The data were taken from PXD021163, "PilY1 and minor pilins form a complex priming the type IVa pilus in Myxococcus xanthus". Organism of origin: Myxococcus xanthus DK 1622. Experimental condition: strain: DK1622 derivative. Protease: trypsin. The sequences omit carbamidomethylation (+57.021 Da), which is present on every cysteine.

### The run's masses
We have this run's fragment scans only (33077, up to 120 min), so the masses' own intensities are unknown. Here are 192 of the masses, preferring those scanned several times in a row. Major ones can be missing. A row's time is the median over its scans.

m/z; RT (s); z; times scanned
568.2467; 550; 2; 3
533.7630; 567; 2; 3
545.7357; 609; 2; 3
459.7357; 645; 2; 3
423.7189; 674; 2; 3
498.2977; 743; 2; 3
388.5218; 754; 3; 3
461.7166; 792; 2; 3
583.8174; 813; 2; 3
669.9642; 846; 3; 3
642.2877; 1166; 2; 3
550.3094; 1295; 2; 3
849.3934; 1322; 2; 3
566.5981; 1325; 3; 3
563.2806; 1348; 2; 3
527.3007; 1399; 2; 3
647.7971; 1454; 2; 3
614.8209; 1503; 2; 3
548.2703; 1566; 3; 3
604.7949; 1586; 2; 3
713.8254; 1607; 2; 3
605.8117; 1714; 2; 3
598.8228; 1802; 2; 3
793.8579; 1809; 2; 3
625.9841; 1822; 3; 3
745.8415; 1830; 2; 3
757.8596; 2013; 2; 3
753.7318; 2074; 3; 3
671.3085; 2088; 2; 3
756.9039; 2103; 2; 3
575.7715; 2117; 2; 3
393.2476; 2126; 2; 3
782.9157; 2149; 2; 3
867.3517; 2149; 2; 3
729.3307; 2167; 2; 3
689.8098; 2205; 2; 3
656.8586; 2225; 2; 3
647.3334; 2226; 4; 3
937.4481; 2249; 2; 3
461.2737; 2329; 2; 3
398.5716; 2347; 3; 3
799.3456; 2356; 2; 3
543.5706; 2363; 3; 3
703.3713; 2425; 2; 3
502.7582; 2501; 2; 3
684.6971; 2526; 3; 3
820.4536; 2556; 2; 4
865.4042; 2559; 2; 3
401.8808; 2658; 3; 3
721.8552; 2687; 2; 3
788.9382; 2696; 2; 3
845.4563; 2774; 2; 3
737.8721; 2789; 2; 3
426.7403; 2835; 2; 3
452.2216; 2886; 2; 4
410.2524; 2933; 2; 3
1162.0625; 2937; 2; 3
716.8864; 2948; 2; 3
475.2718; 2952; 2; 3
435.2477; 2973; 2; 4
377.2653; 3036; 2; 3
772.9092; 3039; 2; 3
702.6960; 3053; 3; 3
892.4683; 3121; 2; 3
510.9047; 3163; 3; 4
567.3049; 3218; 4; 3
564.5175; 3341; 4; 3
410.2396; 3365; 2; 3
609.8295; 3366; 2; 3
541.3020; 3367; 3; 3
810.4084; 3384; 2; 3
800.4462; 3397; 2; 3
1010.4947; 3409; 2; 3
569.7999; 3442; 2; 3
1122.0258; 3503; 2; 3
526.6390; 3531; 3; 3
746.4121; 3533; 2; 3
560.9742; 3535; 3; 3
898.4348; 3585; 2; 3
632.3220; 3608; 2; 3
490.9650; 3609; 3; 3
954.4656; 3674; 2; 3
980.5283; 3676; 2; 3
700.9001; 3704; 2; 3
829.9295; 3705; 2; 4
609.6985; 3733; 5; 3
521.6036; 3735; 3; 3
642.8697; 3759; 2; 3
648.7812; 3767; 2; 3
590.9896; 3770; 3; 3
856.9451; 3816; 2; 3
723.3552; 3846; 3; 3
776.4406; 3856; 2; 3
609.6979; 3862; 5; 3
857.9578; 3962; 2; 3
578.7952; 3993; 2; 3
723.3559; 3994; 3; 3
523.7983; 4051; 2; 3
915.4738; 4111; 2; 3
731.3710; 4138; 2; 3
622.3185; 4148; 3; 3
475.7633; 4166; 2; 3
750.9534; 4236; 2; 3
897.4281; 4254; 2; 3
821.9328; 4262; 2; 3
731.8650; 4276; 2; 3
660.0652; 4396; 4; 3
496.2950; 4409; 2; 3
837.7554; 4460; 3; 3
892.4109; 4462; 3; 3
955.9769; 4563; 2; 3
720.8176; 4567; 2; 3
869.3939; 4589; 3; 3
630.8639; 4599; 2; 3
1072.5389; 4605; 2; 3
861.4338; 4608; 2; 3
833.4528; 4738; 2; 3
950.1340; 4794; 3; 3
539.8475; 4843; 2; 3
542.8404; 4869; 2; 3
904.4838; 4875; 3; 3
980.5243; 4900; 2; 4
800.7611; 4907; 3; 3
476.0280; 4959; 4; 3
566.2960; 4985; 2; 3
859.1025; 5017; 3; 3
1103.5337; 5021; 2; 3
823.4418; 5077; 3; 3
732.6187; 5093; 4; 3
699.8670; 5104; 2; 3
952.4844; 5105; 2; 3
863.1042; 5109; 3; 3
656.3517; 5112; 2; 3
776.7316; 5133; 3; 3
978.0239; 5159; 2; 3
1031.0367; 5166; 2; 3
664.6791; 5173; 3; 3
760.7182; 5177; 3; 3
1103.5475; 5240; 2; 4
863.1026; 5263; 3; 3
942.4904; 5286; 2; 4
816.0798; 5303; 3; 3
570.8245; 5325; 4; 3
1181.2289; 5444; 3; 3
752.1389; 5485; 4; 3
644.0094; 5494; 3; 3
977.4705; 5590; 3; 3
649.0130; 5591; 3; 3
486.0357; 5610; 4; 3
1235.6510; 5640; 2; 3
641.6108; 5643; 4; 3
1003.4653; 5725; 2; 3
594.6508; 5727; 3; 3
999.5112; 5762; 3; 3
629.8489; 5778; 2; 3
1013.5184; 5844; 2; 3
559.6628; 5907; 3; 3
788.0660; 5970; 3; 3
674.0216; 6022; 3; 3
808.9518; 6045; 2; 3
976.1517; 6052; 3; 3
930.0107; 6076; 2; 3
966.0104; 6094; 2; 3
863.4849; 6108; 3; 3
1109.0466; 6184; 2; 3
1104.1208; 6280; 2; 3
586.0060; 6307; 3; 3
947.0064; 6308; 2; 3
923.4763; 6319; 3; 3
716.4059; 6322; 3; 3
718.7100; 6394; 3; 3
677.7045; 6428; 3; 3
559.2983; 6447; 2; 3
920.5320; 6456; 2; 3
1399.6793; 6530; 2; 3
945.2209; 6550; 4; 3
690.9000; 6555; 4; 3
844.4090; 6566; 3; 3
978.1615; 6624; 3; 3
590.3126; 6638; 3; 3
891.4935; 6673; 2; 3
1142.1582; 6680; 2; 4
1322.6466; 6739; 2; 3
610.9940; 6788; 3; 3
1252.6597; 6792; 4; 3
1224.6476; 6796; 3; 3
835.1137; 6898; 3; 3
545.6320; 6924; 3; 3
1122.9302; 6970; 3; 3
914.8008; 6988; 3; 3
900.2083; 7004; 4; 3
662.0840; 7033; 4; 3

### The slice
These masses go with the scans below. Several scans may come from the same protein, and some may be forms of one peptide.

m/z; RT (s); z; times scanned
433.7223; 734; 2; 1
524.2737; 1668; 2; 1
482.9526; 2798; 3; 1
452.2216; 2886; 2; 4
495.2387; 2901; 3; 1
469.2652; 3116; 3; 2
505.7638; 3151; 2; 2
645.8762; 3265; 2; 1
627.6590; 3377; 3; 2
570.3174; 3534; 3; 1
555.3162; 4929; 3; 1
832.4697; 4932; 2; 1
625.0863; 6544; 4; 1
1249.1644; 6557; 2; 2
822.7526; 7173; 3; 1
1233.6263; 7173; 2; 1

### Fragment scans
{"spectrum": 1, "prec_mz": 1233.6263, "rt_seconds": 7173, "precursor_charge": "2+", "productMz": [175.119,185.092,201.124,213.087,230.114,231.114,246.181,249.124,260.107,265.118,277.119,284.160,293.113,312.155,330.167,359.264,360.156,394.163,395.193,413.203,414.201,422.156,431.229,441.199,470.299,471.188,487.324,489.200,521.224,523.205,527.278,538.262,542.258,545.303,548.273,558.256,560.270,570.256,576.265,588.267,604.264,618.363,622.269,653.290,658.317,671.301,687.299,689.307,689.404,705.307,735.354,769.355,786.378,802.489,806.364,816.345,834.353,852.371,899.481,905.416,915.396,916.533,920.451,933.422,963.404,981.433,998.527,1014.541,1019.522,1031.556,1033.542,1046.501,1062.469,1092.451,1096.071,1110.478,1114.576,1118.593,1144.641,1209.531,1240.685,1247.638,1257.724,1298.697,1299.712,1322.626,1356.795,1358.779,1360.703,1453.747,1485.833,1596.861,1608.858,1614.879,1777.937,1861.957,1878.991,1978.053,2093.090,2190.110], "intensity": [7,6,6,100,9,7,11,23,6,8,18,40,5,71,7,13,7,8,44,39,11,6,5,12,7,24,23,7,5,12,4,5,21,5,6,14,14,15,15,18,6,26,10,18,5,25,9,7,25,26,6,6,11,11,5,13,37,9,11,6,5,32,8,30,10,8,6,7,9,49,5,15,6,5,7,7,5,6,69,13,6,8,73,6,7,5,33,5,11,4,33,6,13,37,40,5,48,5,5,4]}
Sequence: EFPDVTYEEVIIDNLAMQLVK
Confidence in the match: secure
Next best: nothing close
From: Isocitrate dehydrogenase, NAD-dependent (MXAN_6337, Q1CYR1)
Marked peaks: 213.087 = PD internal | 1257.724 = y11 | 312.155 = PDV internal | 1144.641 = y10 | 1031.556 = y9 | 1878.991 = y16 | 1777.937 = y15 | 413.203 = PDVT internal | 1614.879 = y14 | 1485.833 = y13 | 1356.795 = y12 | 916.533 = y8 | 618.363 = y5 | 705.307 = PDVTYE internal | 671.301 = b6-H2O | 689.404 = y6 | 471.188 = b4-H2O | 487.324 = y4 | 249.124 = a2 | 588.267 = b5 | 277.119 = b2 | 576.265 = PDVTY internal | 570.256 = b5-H2O | 560.270 = a5 | 359.264 = y3 | 1209.531 = b10 | 523.205 = TYEE internal | 802.489 = y7 | 414.201 = DNLA internal | 246.181 = y2 | 963.404 = b8-H2O | 852.371 = b7 | 394.163 = TYE internal | 265.118 = TY internal | 981.433 = b8 | 489.200 = b4 | 360.156 = FPD internal | 1110.478 = b9 | 470.299 = y4-NH3 | 1014.541 = y9-NH3 | 689.307 = b6 | 201.124 = VT internal | 260.107 = MQ internal | 1240.685 = y11-NH3 | 185.092 = PD-CO internal | 422.156 = YEE internal | 1596.861 = y14-H2O | 1861.957 = y16-NH3 | 521.224 = YEEV internal | 293.113 = YE internal | 1978.053 = y17 | 1092.451 = b9-H2O | 1322.626 = b11 | 2093.090 = y18 | 2190.110 = y19

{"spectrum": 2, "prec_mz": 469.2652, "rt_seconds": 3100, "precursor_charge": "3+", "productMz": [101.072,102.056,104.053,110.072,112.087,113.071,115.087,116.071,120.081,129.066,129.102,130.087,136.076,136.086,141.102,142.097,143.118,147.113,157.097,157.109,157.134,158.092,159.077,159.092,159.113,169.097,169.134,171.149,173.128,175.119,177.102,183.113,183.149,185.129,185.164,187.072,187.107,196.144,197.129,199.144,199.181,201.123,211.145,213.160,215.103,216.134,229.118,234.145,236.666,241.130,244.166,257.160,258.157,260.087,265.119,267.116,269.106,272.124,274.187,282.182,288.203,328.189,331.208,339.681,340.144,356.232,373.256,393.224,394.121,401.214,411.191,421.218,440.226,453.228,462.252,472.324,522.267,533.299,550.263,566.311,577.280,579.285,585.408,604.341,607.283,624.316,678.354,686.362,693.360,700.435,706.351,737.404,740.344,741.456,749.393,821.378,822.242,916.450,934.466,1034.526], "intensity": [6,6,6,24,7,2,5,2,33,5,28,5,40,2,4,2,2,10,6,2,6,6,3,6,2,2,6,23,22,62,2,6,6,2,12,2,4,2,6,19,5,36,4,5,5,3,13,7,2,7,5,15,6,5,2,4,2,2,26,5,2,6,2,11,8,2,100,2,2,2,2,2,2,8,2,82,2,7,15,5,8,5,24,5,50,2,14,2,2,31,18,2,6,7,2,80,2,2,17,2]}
Sequence: TRYEGVDLVVVR
Confidence in the match: secure
Next best: nothing close
From: Isocitrate dehydrogenase, NAD-dependent (MXAN_6337, Q1CYR1)
Marked peaks: 373.256 = y3 | 472.324 = y4 | 821.378 = b7 | 175.119 = y1 | 607.283 = b5 | 136.076 = imm Y | 201.123 = DL-CO internal | 700.435 = y6 | 129.102 = GV-CO internal | 274.187 = y2 | 585.408 = y5 | 171.149 = VV-CO internal | 199.144 = VV internal | 706.351 = b6 | 934.466 = b8 | 550.263 = b4 | 257.160 = y2-NH3 | 678.354 = a6 | 229.118 = DL internal | 185.164 = LV-CO internal | 112.087 = imm R-NH3 | 241.130 = b2-NH3 | 158.092 = y1-NH3 | 157.097 = GV internal | 258.157 = b2 | 102.056 = imm E | 328.189 = VDL internal | 579.285 = a5 | 566.311 = y10-NH3^2 | 215.103 = VD internal | 213.160 = LV internal | 187.107 = VD-CO internal | 159.077 = EG-CO internal | 411.191 = b7^2 | 236.666 = y4^2 | 356.232 = y3-NH3 | 187.072 = EG internal | 157.109 = y1-H2O | 272.124 = GVD internal | 421.218 = b3 | 522.267 = a4 | 916.450 = b8-H2O | 393.224 = a3
Likely interfering peptide: MHALIVYDDLSK/3 at m/z 468.91, with 147.113 = y1 | 234.145 = y2 | 269.106 = b2 | 340.144 = b3 | 453.228 = b4 | 462.252 = y4 | 577.280 = y5 | 740.344 = y6

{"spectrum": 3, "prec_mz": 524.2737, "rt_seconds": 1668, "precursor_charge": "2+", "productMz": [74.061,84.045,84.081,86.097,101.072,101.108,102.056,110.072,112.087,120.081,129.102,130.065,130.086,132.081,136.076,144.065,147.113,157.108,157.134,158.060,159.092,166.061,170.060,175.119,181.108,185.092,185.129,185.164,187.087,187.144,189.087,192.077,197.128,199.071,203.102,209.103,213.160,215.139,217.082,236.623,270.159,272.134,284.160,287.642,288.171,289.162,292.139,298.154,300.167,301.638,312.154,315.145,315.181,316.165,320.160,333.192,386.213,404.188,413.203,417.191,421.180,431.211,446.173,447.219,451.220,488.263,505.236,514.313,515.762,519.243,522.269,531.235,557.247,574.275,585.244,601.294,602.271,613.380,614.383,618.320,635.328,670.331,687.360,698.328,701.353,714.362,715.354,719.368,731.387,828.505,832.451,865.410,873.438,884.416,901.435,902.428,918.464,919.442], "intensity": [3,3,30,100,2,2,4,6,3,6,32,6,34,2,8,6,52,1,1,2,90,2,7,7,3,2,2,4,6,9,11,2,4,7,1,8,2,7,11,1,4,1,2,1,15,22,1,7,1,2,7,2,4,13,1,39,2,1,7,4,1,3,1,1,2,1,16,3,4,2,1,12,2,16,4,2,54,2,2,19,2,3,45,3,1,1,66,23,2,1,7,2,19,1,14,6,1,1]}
Sequence: RMENAIWK
Confidence in the match: secure
Next best: nothing close
From: Isocitrate dehydrogenase, NAD-dependent (MXAN_6337, Q1CYR1)
Marked peaks: 86.097 = imm L/I | 159.092 = imm W | 715.354 = b6 | 602.271 = b5 | 147.113 = y1 | 687.360 = a6 | 333.192 = y2 | 130.086 = y1-NH3 | 129.102 = y1-H2O | 84.081 = imm K-NH3 | 873.438 = a7 | 574.275 = a5 | 901.435 = b7 | 316.165 = y2-NH3 | 531.235 = b4 | 515.762 = parent-NH3^2 | 315.181 = y2-H2O | 585.244 = b5-NH3 | 102.056 = imm E | 417.191 = b3 | 698.328 = b6-NH3 | 84.045 = imm E-H2O | 112.087 = imm R-NH3 | 451.220 = b7^2 | 101.108 = imm K | 185.129 = AI internal | 301.638 = b5^2 | 157.134 = AI-CO internal | 446.173 = MENA internal | 884.416 = b7-NH3
Likely interfering peptide: DTLTITDNR/2 at m/z 524.77, with 175.119 = y1 | 217.082 = b2 | 289.162 = y2 | 404.188 = y3 | 431.211 = b4 | 505.236 = y4 | 618.320 = y5 | 719.368 = y6 | 832.451 = y7

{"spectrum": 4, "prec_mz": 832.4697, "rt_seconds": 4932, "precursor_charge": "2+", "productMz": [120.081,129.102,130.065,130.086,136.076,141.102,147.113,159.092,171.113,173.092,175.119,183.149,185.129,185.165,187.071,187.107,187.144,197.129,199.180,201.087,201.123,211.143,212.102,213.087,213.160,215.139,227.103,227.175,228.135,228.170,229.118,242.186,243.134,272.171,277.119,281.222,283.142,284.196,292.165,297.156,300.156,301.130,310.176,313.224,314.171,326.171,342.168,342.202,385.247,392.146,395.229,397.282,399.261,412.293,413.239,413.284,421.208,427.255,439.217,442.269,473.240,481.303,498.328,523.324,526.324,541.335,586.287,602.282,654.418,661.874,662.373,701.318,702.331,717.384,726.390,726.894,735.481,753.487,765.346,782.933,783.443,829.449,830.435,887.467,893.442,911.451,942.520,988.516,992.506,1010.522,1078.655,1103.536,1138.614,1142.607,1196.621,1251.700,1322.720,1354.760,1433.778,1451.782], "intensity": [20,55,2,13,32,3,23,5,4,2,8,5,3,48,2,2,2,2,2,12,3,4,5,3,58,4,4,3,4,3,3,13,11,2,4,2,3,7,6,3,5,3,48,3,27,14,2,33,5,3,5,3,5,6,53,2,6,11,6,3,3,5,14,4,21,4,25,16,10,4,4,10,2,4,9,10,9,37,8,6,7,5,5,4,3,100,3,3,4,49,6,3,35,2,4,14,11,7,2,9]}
Sequence: VLEALKVPLDFEYK
Confidence in the match: secure
Next best: nothing close
From: Isocitrate dehydrogenase, NAD-dependent (MXAN_6337, Q1CYR1)
Marked peaks: 911.451 = y7 | 213.160 = b2 | 129.102 = y1-H2O | 413.239 = b4 | 1010.522 = y8 | 310.176 = y2 | 185.165 = a2 | 753.487 = b7 | 1138.614 = y9 | 342.202 = b3 | 136.076 = imm Y | 314.171 = LEA internal | 586.287 = y4 | 147.113 = y1 | 526.324 = b5 | 120.081 = imm F | 602.282 = PLDFE internal | 1251.700 = y10 | 326.171 = PLD internal | 498.328 = a5 | 130.086 = y1-NH3 | 242.186 = LK internal | 201.087 = EA internal | 243.134 = LE internal | 427.255 = LEAL internal | 654.418 = b6 | 726.894 = y12^2 iso1 | 701.318 = y5 | 1451.782 = y12 | 726.390 = y12^2 | 735.481 = b7-H2O | 765.346 = PLDFEY internal | 1354.760 = b12 | 412.293 = ALKV internal | 1078.655 = b10 | 439.217 = y3 | 292.165 = y2-H2O | 421.208 = y3-H2O | 782.933 = y13^2 | 385.247 = a4 | 183.149 = PL-CO internal | 395.229 = b4-H2O | 992.506 = y8-H2O | 662.373 = y11^2 iso1 | 277.119 = FE internal | 661.874 = y11^2 | 211.143 = PL internal | 215.139 = LE-CO internal | 717.384 = y12-H2O^2 | 893.442 = y7-H2O | 229.118 = LD internal | 473.240 = PLDF internal | 201.123 = LD-CO internal | 185.129 = AL internal | 392.146 = DFE internal | 313.224 = ALK internal | 228.170 = KV internal | 442.269 = EALK internal | 173.092 = EA-CO internal | 197.129 = VP internal | 1433.778 = y12-H2O

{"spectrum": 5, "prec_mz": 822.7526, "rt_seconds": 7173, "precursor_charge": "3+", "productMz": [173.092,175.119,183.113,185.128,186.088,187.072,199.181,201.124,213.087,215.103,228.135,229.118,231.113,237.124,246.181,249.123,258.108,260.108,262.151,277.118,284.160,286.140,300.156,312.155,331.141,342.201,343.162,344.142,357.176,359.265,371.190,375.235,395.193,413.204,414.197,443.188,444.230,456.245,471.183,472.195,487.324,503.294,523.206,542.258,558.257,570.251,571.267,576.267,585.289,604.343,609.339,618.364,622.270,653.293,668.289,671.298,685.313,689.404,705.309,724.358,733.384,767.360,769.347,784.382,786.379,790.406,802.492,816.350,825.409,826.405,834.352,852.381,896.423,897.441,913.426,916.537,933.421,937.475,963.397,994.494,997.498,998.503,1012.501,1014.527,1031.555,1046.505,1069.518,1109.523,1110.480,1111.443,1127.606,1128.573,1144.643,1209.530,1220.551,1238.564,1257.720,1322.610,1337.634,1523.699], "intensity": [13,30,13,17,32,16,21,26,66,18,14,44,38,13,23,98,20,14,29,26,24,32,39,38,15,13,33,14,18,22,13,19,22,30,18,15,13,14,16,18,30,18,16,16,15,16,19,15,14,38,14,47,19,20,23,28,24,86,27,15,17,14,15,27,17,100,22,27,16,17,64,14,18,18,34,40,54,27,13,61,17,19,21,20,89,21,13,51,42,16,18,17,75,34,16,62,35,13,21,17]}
Same neutral mass as scan 1, at another charge and at about the same time. Shared peaks include scan 1's y4, y5, y6, y7, y8, y9, y10 and y11.
Sequence: EFPDVTYEEVIIDNLAMQLVK
Confidence in the match: secure
Next best: nothing close
From: Isocitrate dehydrogenase, NAD-dependent (MXAN_6337, Q1CYR1)
Marked peaks: 249.123 = a2 | 1031.555 = y9 | 689.404 = y6 | 1144.643 = y10 | 618.364 = y5 | 1110.480 = b9 | 916.537 = y8 | 312.155 = PDV internal | 1257.720 = y11 | 1209.530 = b10 | 343.162 = IDN internal | 487.324 = y4 | 413.204 = PDVT internal | 671.298 = b6-H2O | 705.309 = PDVTYE internal | 277.118 = b2 | 246.181 = y2 | 802.492 = y7 | 359.265 = y3 | 1014.527 = y9-NH3 | 414.197 = DNLA internal | 1127.606 = y10-NH3 | 471.183 = b4-H2O | 523.206 = TYEE internal | 570.251 = b5-H2O | 331.141 = AMQ internal | 576.267 = PDVTY internal | 456.245 = IIDN internal | 852.381 = b7 | 444.230 = LAMQ internal | 963.397 = b8-H2O | 1322.610 = b11 | 342.201 = EVI internal

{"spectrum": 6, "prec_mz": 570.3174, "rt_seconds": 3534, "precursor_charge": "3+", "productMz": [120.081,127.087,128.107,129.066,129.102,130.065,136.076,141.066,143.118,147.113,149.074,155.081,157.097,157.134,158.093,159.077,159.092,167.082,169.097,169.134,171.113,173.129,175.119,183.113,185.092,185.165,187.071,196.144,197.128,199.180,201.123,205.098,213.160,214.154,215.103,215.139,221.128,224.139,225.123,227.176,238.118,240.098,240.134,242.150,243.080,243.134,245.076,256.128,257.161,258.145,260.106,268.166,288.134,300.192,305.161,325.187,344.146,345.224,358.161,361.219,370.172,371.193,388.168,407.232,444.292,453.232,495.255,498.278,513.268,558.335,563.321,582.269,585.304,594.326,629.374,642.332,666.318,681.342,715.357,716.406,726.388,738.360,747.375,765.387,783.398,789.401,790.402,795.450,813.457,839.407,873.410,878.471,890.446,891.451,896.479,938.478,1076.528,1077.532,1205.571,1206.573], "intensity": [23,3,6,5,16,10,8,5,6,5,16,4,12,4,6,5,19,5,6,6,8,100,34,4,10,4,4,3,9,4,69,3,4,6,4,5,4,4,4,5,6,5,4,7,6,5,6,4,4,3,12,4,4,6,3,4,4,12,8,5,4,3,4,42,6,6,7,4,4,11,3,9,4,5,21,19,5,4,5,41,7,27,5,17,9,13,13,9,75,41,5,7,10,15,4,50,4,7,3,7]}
Sequence: GPTGTVVGGGLPSANVGLR
Confidence in the match: secure
Next best: nothing close
From: Isocitrate dehydrogenase, NAD-dependent (MXAN_6337, Q1CYR1)
Marked peaks: 813.457 = y8 | 407.232 = y8^2 | 716.406 = y7 | 175.119 = y1 | 629.374 = y6 | 765.387 = b10-H2O | 345.224 = y3 | 558.335 = y5 | 795.450 = y8-H2O | 783.398 = b10 | 726.388 = b9 | 878.471 = b11-H2O | 495.255 = b6-H2O | 238.118 = b3-H2O | 444.292 = y4 | 158.093 = y1-NH3 | 300.192 = TVV internal | 594.326 = b7-H2O | 896.479 = b11 | 268.166 = GLP internal | 155.081 = b2 | 256.128 = b3 | 240.134 = GTV-H2O internal | 325.187 = GGLP internal | 513.268 = b6 | 370.172 = PSAN internal | 127.087 = a2 | 258.145 = GTV internal

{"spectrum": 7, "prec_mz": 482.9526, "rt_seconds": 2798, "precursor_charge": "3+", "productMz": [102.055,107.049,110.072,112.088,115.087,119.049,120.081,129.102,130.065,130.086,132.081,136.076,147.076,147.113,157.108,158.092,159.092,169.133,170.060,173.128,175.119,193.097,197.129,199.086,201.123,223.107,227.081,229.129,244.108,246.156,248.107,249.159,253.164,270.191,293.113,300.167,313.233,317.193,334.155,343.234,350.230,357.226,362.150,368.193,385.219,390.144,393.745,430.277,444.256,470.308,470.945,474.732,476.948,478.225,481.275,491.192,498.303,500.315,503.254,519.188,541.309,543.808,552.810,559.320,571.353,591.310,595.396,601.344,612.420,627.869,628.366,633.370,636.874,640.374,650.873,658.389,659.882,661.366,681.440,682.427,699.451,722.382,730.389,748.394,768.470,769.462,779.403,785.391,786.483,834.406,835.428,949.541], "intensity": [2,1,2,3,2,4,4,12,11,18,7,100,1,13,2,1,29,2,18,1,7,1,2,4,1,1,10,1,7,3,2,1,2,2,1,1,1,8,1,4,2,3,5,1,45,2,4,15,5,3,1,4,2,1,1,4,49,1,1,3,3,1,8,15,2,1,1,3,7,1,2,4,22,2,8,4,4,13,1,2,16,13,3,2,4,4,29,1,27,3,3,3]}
Sequence: RLDLYSSLRPVK
Confidence in the match: secure
Next best: nothing close
From: Isocitrate dehydrogenase, NAD-dependent (MXAN_6337, Q1CYR1)
Marked peaks: 136.076 = imm Y | 498.303 = b4 | 385.219 = b3 | 786.483 = y7 | 636.874 = y11-H2O^2 | 130.086 = y1-NH3 | 699.451 = y6 | 661.366 = b5 | 147.113 = y1 | 129.102 = y1-H2O | 650.873 = b11^2 | 552.810 = b9^2 | 612.420 = y5 | 444.256 = SSLR internal | 343.234 = y3 | 393.745 = y7^2 | 633.370 = a5 | 769.462 = y7-NH3 | 768.470 = y7-H2O | 949.541 = y8 | 730.389 = b6-H2O | 601.344 = b10^2 | 470.308 = a4 | 835.428 = b7 | 112.088 = imm R-NH3 | 357.226 = a3 | 270.191 = b2 | 748.394 = b6 | 476.948 = parent-H2O^3 | 197.129 = PV internal | 169.133 = PV-CO internal | 350.230 = y6^2 | 253.164 = b2-NH3 | 682.427 = y6-NH3 | 173.128 = SL-CO internal | 681.440 = y6-H2O | 368.193 = b3-NH3 | 543.808 = b9-H2O^2 | 481.275 = b4-NH3 | 595.396 = y5-NH3 | 201.123 = SL internal
Likely interfering peptide: WGYELAAR/2 at m/z 483.25, with 175.119 = y1 | 244.108 = b2 | 246.156 = y2 | 317.193 = y3 | 430.277 = y4 | 559.320 = y5 | 722.382 = y6 | 779.403 = y7

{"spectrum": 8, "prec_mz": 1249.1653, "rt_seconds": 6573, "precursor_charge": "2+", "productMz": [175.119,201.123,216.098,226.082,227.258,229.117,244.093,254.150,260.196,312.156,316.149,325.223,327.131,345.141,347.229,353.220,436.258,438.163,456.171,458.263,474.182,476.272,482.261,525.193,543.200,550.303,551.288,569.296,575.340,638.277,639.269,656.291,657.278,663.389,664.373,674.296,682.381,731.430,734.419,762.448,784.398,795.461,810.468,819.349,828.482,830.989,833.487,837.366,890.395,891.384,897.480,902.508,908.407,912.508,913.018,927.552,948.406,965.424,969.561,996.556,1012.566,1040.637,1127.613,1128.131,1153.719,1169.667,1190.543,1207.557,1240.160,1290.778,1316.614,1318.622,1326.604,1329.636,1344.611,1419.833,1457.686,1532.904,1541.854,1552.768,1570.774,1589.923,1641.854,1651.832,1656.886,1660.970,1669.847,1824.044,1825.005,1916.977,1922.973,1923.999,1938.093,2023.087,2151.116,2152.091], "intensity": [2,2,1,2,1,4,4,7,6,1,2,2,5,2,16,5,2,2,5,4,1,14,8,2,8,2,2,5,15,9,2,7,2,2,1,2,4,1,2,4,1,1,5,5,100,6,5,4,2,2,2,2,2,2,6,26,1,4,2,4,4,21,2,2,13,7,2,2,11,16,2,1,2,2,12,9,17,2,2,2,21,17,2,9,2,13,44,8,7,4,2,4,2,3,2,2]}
Sequence: ENTESLYAGLEHIIVPGVVESLK
Confidence in the match: secure
Next best: nothing close
From: Isocitrate dehydrogenase, NAD-dependent (MXAN_6337, Q1CYR1)
Marked peaks: 828.482 = y8 | 1669.847 = b15 | 927.552 = y9 | 1570.774 = b14 | 1040.637 = y10 | 1457.686 = b13 | 1589.923 = y15 | 347.229 = y3 | 1290.778 = y12 | 575.340 = y5 | 476.272 = y4 | 1660.970 = y16 | 1153.719 = y11 | 1344.611 = b12 | 1240.160 = parent-H2O^2 | 1651.832 = b15-H2O | 1419.833 = y13 | 482.261 = PGVVE internal | 1824.044 = y17 | 543.200 = b5-H2O | 254.150 = VPG internal | 656.291 = b6-H2O | 260.196 = y2 | 830.989 = y16^2 | 456.171 = b4-H2O | 353.220 = VPGV internal | 569.296 = PGVVES internal | 819.349 = b7-H2O | 327.131 = b3-H2O | 810.468 = y8-H2O | 965.424 = b9 | 837.366 = b7 | 458.263 = y4-H2O | 1012.566 = y19^2 | 229.117 = VE internal | 244.093 = b2 | 912.508 = y17^2 | 1207.557 = b11 | 1552.768 = b14-H2O | 908.407 = b8 | 1127.613 = y21^2 | 1641.854 = a15 | 1532.904 = y14 | 891.384 = b8-NH3 | 1316.614 = a12 | 1922.973 = b18 | 1326.604 = b12-H2O | 345.141 = b3 | 890.395 = b8-H2O | 226.082 = b2-H2O | 2151.116 = b20 | 657.278 = b6-NH3 | 674.296 = b6 | 316.149 = VES internal | 201.123 = SL internal | 1190.543 = b11-NH3 | 948.406 = b9-NH3 | 731.430 = y7 | 795.461 = y15^2 | 474.182 = b4 | 216.098 = a2

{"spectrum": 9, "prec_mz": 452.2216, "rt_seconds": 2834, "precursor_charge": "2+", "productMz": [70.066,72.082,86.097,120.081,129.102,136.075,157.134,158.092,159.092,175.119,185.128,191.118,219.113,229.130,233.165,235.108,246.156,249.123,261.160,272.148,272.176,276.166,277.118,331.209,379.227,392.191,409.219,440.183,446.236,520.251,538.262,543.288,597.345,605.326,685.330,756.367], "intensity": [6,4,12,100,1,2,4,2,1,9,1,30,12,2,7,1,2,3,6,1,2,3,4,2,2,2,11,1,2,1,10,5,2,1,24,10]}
Sequence: FAFEYAR
Confidence in the match: secure
Next best: nothing close
From: Isocitrate dehydrogenase, NAD-dependent (MXAN_6337, Q1CYR1)
Marked peaks: 120.081 = imm F | 191.118 = a2 | 685.330 = y5 | 219.113 = b2 | 409.219 = y3 | 538.262 = y4 | 756.367 = y6 | 175.119 = y1 | 277.118 = FE internal | 249.123 = FE-CO internal | 229.130 = y2-NH3 | 246.156 = y2 | 392.191 = y3-NH3 | 158.092 = y1-NH3 | 136.075 = imm Y | 520.251 = y4-H2O | 440.183 = FEY internal | 235.108 = YA internal

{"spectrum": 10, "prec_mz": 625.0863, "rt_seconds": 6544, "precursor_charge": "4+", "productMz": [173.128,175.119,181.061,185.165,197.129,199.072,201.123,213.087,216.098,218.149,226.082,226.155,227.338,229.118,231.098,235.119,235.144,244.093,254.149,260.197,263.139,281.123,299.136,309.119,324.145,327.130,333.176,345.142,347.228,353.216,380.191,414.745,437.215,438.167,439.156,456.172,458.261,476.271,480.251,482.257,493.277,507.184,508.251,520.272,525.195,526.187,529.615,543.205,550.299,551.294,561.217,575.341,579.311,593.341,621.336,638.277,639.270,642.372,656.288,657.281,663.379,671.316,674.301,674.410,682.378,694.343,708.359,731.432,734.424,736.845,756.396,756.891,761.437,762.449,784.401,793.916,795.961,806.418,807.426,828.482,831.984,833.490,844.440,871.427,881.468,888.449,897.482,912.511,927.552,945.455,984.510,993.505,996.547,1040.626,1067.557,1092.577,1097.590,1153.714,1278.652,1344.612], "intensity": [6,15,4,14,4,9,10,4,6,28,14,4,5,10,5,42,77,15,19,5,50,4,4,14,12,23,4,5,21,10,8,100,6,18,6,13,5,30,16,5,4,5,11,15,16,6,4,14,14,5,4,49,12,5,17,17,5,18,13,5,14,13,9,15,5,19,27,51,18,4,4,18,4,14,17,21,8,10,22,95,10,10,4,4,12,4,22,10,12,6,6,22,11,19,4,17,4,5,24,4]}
Same neutral mass as scan 8, at another charge and at about the same time. Shared peaks include scan 8's y4, y5, y7, y8, y9, y10, y11 and y17^2.
Sequence: ENTESLYAGLEHIIVPGVVESLK
Confidence in the match: secure
Next best: nothing close
From: Isocitrate dehydrogenase, NAD-dependent (MXAN_6337, Q1CYR1)
Marked peaks: 414.745 = y8^2 | 828.482 = y8 | 731.432 = y7 | 575.341 = y5 | 476.271 = y4 | 327.130 = b3-H2O | 347.228 = y3 | 1040.626 = y10 | 254.149 = VPG internal | 244.093 = b2 | 674.410 = y6 | 226.082 = b2-H2O | 543.205 = b5-H2O | 656.288 = b6-H2O | 456.172 = b4-H2O | 927.552 = y9 | 353.216 = VPGV internal | 912.511 = y17^2 | 674.301 = b6 | 380.191 = LEH internal | 216.098 = a2 | 437.215 = GLEH internal | 260.197 = y2 | 458.261 = y4-H2O | 657.281 = b6-NH3 | 1153.714 = y11 | 345.142 = b3 | 561.217 = b5 | 493.277 = LEHI internal | 1344.612 = b12

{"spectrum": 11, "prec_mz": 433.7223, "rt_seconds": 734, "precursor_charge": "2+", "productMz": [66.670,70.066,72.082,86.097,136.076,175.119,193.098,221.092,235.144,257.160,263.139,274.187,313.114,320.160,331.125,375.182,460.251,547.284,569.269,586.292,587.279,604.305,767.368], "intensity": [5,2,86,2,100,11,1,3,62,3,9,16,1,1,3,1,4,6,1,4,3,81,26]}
Sequence: VYGSGEVR
Confidence in the match: secure
Next best: nothing close
From: Isocitrate dehydrogenase, NAD-dependent (MXAN_6337, Q1CYR1)
Marked peaks: 136.076 = imm Y | 72.082 = imm V | 604.305 = y6 | 235.144 = a2 | 767.368 = y7 | 274.187 = y2 | 175.119 = y1 | 263.139 = b2 | 547.284 = y5 | 460.251 = y4 | 586.292 = y6-H2O | 257.160 = y2-NH3 | 587.279 = y6-NH3 | 331.125 = GSGE internal | 221.092 = YG internal | 375.182 = y7-H2O^2 | 320.160 = b3 | 193.098 = YG-CO internal

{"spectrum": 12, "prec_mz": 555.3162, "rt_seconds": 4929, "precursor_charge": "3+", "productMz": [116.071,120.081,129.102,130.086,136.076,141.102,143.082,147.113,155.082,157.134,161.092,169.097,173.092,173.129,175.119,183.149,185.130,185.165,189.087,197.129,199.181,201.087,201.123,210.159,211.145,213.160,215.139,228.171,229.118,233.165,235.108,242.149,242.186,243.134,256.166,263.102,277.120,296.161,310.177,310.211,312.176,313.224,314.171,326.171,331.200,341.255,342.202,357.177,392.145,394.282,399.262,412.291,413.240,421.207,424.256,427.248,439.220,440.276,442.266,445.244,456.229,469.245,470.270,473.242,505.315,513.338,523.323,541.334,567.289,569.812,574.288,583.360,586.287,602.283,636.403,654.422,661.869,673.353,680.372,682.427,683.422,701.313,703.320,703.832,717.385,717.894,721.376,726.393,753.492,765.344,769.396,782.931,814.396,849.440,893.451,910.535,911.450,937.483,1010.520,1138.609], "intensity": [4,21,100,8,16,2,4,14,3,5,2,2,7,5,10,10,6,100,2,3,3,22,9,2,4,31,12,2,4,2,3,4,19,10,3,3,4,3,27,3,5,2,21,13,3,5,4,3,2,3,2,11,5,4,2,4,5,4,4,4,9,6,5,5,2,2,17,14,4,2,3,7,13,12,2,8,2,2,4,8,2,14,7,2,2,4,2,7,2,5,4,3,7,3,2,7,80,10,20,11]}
The same neutral mass as scan 4, at another charge and at about the same time. The peaks in common include that scan's y4, y5, y7, y8, y9, y11^2, y12^2 and y13^2.
Sequence: VLEALKVPLDFEYK
Confidence in the match: secure
Next best: nothing close
From: Isocitrate dehydrogenase, NAD-dependent (MXAN_6337, Q1CYR1)
Marked peaks: 129.102 = y1-H2O | 185.165 = a2 | 911.450 = y7 | 213.160 = b2 | 310.177 = y2 | 201.087 = EA internal | 314.171 = LEA internal | 120.081 = imm F | 1010.520 = y8 | 242.186 = LK internal | 136.076 = imm Y | 701.313 = y5 | 147.113 = y1 | 586.287 = y4 | 326.171 = PLD internal | 602.283 = PLDFE internal | 215.139 = LE-CO internal | 412.291 = ALKV internal | 1138.609 = y9 | 183.149 = PL-CO internal | 243.134 = LE internal | 201.123 = LD-CO internal | 456.229 = y7^2 | 654.422 = b6 | 130.086 = y1-NH3 | 726.393 = y12^2 | 814.396 = y6 | 173.092 = EA-CO internal | 185.130 = AL internal | 157.134 = AL-CO internal | 341.255 = LKV internal | 765.344 = PLDFEY internal | 439.220 = y3 | 413.240 = b4 | 473.242 = PLDF internal | 342.202 = b3 | 211.145 = PL internal | 229.118 = LD internal | 442.266 = EALK internal | 277.120 = FE internal | 421.207 = y3-H2O | 263.102 = DF internal | 235.108 = DF-CO internal | 197.129 = VP internal | 782.931 = y13^2 | 296.161 = LEA-H2O internal | 310.211 = VPL internal | 893.451 = y7-H2O | 228.171 = KV internal | 313.224 = ALK internal | 753.492 = b7 | 392.145 = DFE internal | 717.385 = y12-H2O^2 | 661.869 = y11^2 | 636.403 = b6-H2O | 569.812 = y9^2

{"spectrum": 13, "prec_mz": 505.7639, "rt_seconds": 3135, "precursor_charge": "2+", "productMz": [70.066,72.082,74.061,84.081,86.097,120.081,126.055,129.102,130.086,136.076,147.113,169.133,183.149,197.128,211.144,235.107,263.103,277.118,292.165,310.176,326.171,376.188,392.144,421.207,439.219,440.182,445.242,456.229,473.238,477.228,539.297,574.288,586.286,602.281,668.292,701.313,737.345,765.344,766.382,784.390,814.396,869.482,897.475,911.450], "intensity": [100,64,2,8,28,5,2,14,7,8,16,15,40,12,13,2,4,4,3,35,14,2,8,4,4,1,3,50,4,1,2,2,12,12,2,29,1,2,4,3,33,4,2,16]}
Against scan 4, the neutral mass is about 653.41 Da lighter. Recurring here: that scan's y1, y2, y3, y4, y5 and y7. Shifted by that mass, divided by the ion's charge: scan 4's y13^2 to 456.229 (y7^2 here).
Sequence: VPLDFEYK
Confidence in the match: secure
Next best: nothing close
From: Isocitrate dehydrogenase, NAD-dependent (MXAN_6337, Q1CYR1)
Marked peaks: 70.066 = imm P | 72.082 = imm V | 456.229 = y7^2 | 183.149 = PL-CO internal | 310.176 = y2 | 814.396 = y6 | 701.313 = y5 | 86.097 = imm L/I | 147.113 = y1 | 911.450 = y7 | 169.133 = a2 | 129.102 = y1-H2O | 326.171 = PLD internal | 211.144 = PL internal | 602.281 = PLDFE internal | 197.128 = b2 | 586.286 = y4 | 84.081 = imm K-NH3 | 392.144 = DFE internal | 136.076 = imm Y | 130.086 = y1-NH3 | 120.081 = imm F | 473.238 = PLDF internal | 277.118 = FE internal | 439.219 = y3 | 263.103 = DF internal | 421.207 = y3-H2O | 292.165 = y2-H2O | 235.107 = DF-CO internal | 765.344 = PLDFEY internal | 376.188 = LDF internal | 440.182 = FEY internal

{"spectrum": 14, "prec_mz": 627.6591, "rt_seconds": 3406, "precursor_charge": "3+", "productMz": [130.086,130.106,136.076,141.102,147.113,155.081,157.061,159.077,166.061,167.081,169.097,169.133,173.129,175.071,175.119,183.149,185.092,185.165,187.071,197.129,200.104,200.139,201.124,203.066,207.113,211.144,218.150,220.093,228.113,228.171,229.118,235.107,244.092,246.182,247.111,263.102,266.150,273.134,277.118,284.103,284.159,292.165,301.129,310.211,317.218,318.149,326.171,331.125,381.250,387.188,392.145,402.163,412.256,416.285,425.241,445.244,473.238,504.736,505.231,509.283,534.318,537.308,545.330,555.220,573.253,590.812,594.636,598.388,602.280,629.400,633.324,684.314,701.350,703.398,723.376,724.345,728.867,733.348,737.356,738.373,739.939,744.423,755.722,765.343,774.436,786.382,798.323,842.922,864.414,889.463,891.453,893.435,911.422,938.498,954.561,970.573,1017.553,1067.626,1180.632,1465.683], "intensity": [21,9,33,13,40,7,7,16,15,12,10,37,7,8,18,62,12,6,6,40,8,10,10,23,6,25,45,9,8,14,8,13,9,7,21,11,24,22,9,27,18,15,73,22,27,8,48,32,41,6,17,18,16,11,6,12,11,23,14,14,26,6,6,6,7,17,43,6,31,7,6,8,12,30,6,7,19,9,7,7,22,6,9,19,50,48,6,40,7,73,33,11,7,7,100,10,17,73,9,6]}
Against scan 13, this peptide measures about 870.44 Da heavier. Shared peaks include scan 13's b2 and y1. Shifted by that mass, divided by the ion's charge: scan 13's y7^2 to 891.453 (y16^2 here).
Sequence: VPLDFEYKDAGTEVVAK
Confidence in the match: secure
Next best: nothing close
From: Isocitrate dehydrogenase, NAD-dependent (MXAN_6337, Q1CYR1)
Marked peaks: 889.463 = y9 | 774.436 = y8 | 786.382 = y14^2 | 326.171 = PLD internal | 218.150 = y2 | 594.636 = y16^3 | 147.113 = y1 | 197.129 = b2 | 842.922 = y15^2 | 169.133 = a2 | 136.076 = imm Y | 891.453 = y16^2 | 602.280 = PLDFE internal | 703.398 = y7 | 317.218 = y3 | 310.211 = b3 | 130.086 = y1-NH3 | 765.343 = PLDFEY internal | 728.867 = y13^2 | 392.145 = DFE internal | 590.812 = y11^2 | 1017.553 = y10 | 509.283 = y10^2 | 505.231 = LDFE internal | 701.350 = b6 | 416.285 = y4 | 473.238 = PLDF internal | 200.139 = y2-H2O | 201.124 = y2-NH3 | 733.348 = b13^2 | 244.092 = DAG internal | 724.345 = b13-H2O^2 | 864.414 = b7 | 387.188 = GTEV internal | 545.330 = y5 | 425.241 = b4 | 1465.683 = b13

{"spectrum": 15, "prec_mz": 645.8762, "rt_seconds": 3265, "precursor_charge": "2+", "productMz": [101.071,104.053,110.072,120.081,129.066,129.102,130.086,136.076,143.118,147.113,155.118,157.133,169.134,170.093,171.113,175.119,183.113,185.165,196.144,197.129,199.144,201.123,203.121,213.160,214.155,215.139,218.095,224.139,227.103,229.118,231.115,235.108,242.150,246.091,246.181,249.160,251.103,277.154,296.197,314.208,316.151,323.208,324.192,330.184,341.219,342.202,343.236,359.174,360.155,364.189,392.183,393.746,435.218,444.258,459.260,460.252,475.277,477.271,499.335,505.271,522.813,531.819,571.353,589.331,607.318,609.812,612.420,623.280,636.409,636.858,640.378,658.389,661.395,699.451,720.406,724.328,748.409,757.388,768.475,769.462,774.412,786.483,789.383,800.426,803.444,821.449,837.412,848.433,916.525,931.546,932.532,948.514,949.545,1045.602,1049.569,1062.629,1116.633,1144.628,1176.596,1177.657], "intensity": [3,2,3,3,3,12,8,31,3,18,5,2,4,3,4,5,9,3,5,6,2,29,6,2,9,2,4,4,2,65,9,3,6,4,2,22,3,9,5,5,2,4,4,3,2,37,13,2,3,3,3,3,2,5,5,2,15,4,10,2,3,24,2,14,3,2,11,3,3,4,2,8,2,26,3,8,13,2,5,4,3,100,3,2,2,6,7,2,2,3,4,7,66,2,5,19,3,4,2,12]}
Compared with scan 7, this peptide measures about 156.10 Da lighter. The peaks in common include that scan's y1, y3, y5, y6, y7, y7^2 and y8. Moved by the same mass: scan 7's b3 to 229.118 (b2 here), b4 to 342.202 (b3 here).
Sequence: LDLYSSLRPVK
Confidence in the match: secure
Next best: nothing close
From: Isocitrate dehydrogenase, NAD-dependent (MXAN_6337, Q1CYR1)
Marked peaks: 786.483 = y7 | 949.545 = y8 | 229.118 = b2 | 342.202 = b3 | 136.076 = imm Y | 201.123 = a2 | 699.451 = y6 | 531.819 = y9^2 | 249.160 = LY-CO internal | 1062.629 = y9 | 147.113 = y1 | 475.277 = y8^2 | 589.331 = y10^2 | 343.236 = y3 | 129.102 = y1-H2O | 1177.657 = y10 | 612.420 = y5 | 499.335 = y4 | 277.154 = LY internal | 130.086 = y1-NH3 | 948.514 = b8 | 197.129 = PV internal | 314.208 = a3 | 444.258 = SSLR internal | 768.475 = y7-H2O | 169.134 = PV-CO internal | 1144.628 = b10 | 769.462 = y7-NH3 | 324.192 = b3-H2O | 522.813 = y9-H2O^2 | 392.183 = DLY internal | 251.103 = YS internal | 393.746 = y7^2 | 1116.633 = a10 | 364.189 = LYS internal | 246.181 = y2 | 1045.602 = y9-NH3
Likely interfering peptide: QIVIITGMSGSGK/2 at m/z 645.86, with 242.150 = b2 | 341.219 = b3 | 435.218 = y5 | 623.280 = y7 | 724.328 = y8 | 837.412 = y9 | 1049.569 = y11

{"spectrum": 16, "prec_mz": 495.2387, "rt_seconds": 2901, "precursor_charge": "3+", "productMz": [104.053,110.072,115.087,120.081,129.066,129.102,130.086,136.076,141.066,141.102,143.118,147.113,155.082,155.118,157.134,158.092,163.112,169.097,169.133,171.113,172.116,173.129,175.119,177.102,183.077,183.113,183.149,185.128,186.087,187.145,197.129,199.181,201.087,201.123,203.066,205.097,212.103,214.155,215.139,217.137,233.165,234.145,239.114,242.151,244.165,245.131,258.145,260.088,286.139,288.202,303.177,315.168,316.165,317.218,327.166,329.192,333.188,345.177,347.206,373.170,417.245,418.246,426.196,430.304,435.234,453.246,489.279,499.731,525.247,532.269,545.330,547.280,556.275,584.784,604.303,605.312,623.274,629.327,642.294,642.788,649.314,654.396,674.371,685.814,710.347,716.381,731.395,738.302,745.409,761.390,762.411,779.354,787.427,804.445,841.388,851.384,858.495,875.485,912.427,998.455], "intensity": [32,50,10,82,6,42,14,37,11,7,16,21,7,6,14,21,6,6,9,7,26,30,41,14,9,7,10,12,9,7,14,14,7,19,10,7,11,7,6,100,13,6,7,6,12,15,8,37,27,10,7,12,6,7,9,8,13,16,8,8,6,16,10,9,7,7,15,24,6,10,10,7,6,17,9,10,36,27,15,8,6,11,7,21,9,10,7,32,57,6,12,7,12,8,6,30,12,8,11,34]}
Sequence: LSDGLFLDCCRK
Confidence in the match: secure
Next best: nothing close
From: Isocitrate dehydrogenase, NAD-dependent (MXAN_6337, Q1CYR1)
Marked peaks: 120.081 = imm F | 129.102 = y1-H2O | 260.088 = SDG internal | 623.274 = y4 | 998.455 = y7 | 738.302 = y5 | 851.384 = y6 | 173.129 = a2 | 286.139 = DGL internal | 499.731 = y7^2 | 147.113 = y1 | 685.814 = y11^2 | 201.123 = b2 | 584.784 = y9^2 | 345.177 = a4 | 642.294 = y10^2 | 130.086 = y1-NH3 | 426.196 = y6^2 | 373.170 = b4 | 183.113 = b2-H2O | 556.275 = y8^2
Likely interfering peptide: MIAEDLGIK/2 at m/z 495.27, with 245.131 = b2 | 317.218 = y3 | 430.304 = y4 | 545.330 = y5 | 674.371 = y6 | 745.409 = y7 | 858.495 = y8

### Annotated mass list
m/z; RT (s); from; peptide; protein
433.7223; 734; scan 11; VYGSGEVR; Isocitrate dehydrogenase, NAD-dependent (Q1CYR1)
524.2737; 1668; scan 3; RMENAIWK; Isocitrate dehydrogenase, NAD-dependent (Q1CYR1)
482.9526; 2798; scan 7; RLDLYSSLRPVK; Isocitrate dehydrogenase, NAD-dependent (Q1CYR1)
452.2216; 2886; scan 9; FAFEYAR; Isocitrate dehydrogenase, NAD-dependent (Q1CYR1)
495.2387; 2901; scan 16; LSDGLFLDCCRK; Isocitrate dehydrogenase, NAD-dependent (Q1CYR1)
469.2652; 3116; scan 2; TRYEGVDLVVVR; Isocitrate dehydrogenase, NAD-dependent (Q1CYR1)
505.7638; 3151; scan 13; VPLDFEYK; Isocitrate dehydrogenase, NAD-dependent (Q1CYR1)
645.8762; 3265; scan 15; LDLYSSLRPVK; Isocitrate dehydrogenase, NAD-dependent (Q1CYR1)
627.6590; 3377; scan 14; VPLDFEYKDAGTEVVAK; Isocitrate dehydrogenase, NAD-dependent (Q1CYR1)
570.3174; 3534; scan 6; GPTGTVVGGGLPSANVGLR; Isocitrate dehydrogenase, NAD-dependent (Q1CYR1)
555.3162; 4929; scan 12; VLEALKVPLDFEYK; Isocitrate dehydrogenase, NAD-dependent (Q1CYR1)
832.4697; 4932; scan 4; VLEALKVPLDFEYK; Isocitrate dehydrogenase, NAD-dependent (Q1CYR1)
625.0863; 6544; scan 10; ENTESLYAGLEHIIVPGVVESLK; Isocitrate dehydrogenase, NAD-dependent (Q1CYR1)
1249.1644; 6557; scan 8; ENTESLYAGLEHIIVPGVVESLK; Isocitrate dehydrogenase, NAD-dependent (Q1CYR1)
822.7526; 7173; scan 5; EFPDVTYEEVIIDNLAMQLVK; Isocitrate dehydrogenase, NAD-dependent (Q1CYR1)
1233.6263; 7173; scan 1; EFPDVTYEEVIIDNLAMQLVK; Isocitrate dehydrogenase, NAD-dependent (Q1CYR1)

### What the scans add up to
- Scans 1, 2, 3, 4, 5, 6, 7, 8, 9, 10, 11, 12, 13, 14, 15 and 16: 13 peptides of Isocitrate dehydrogenase, NAD-dependent (MXAN_6337, Q1CYR1). These scans cover residues 26-48, 70-88, 90-101, 108-142, 155-161, 179-190, 194-214 and 298-313 of its 334 residues.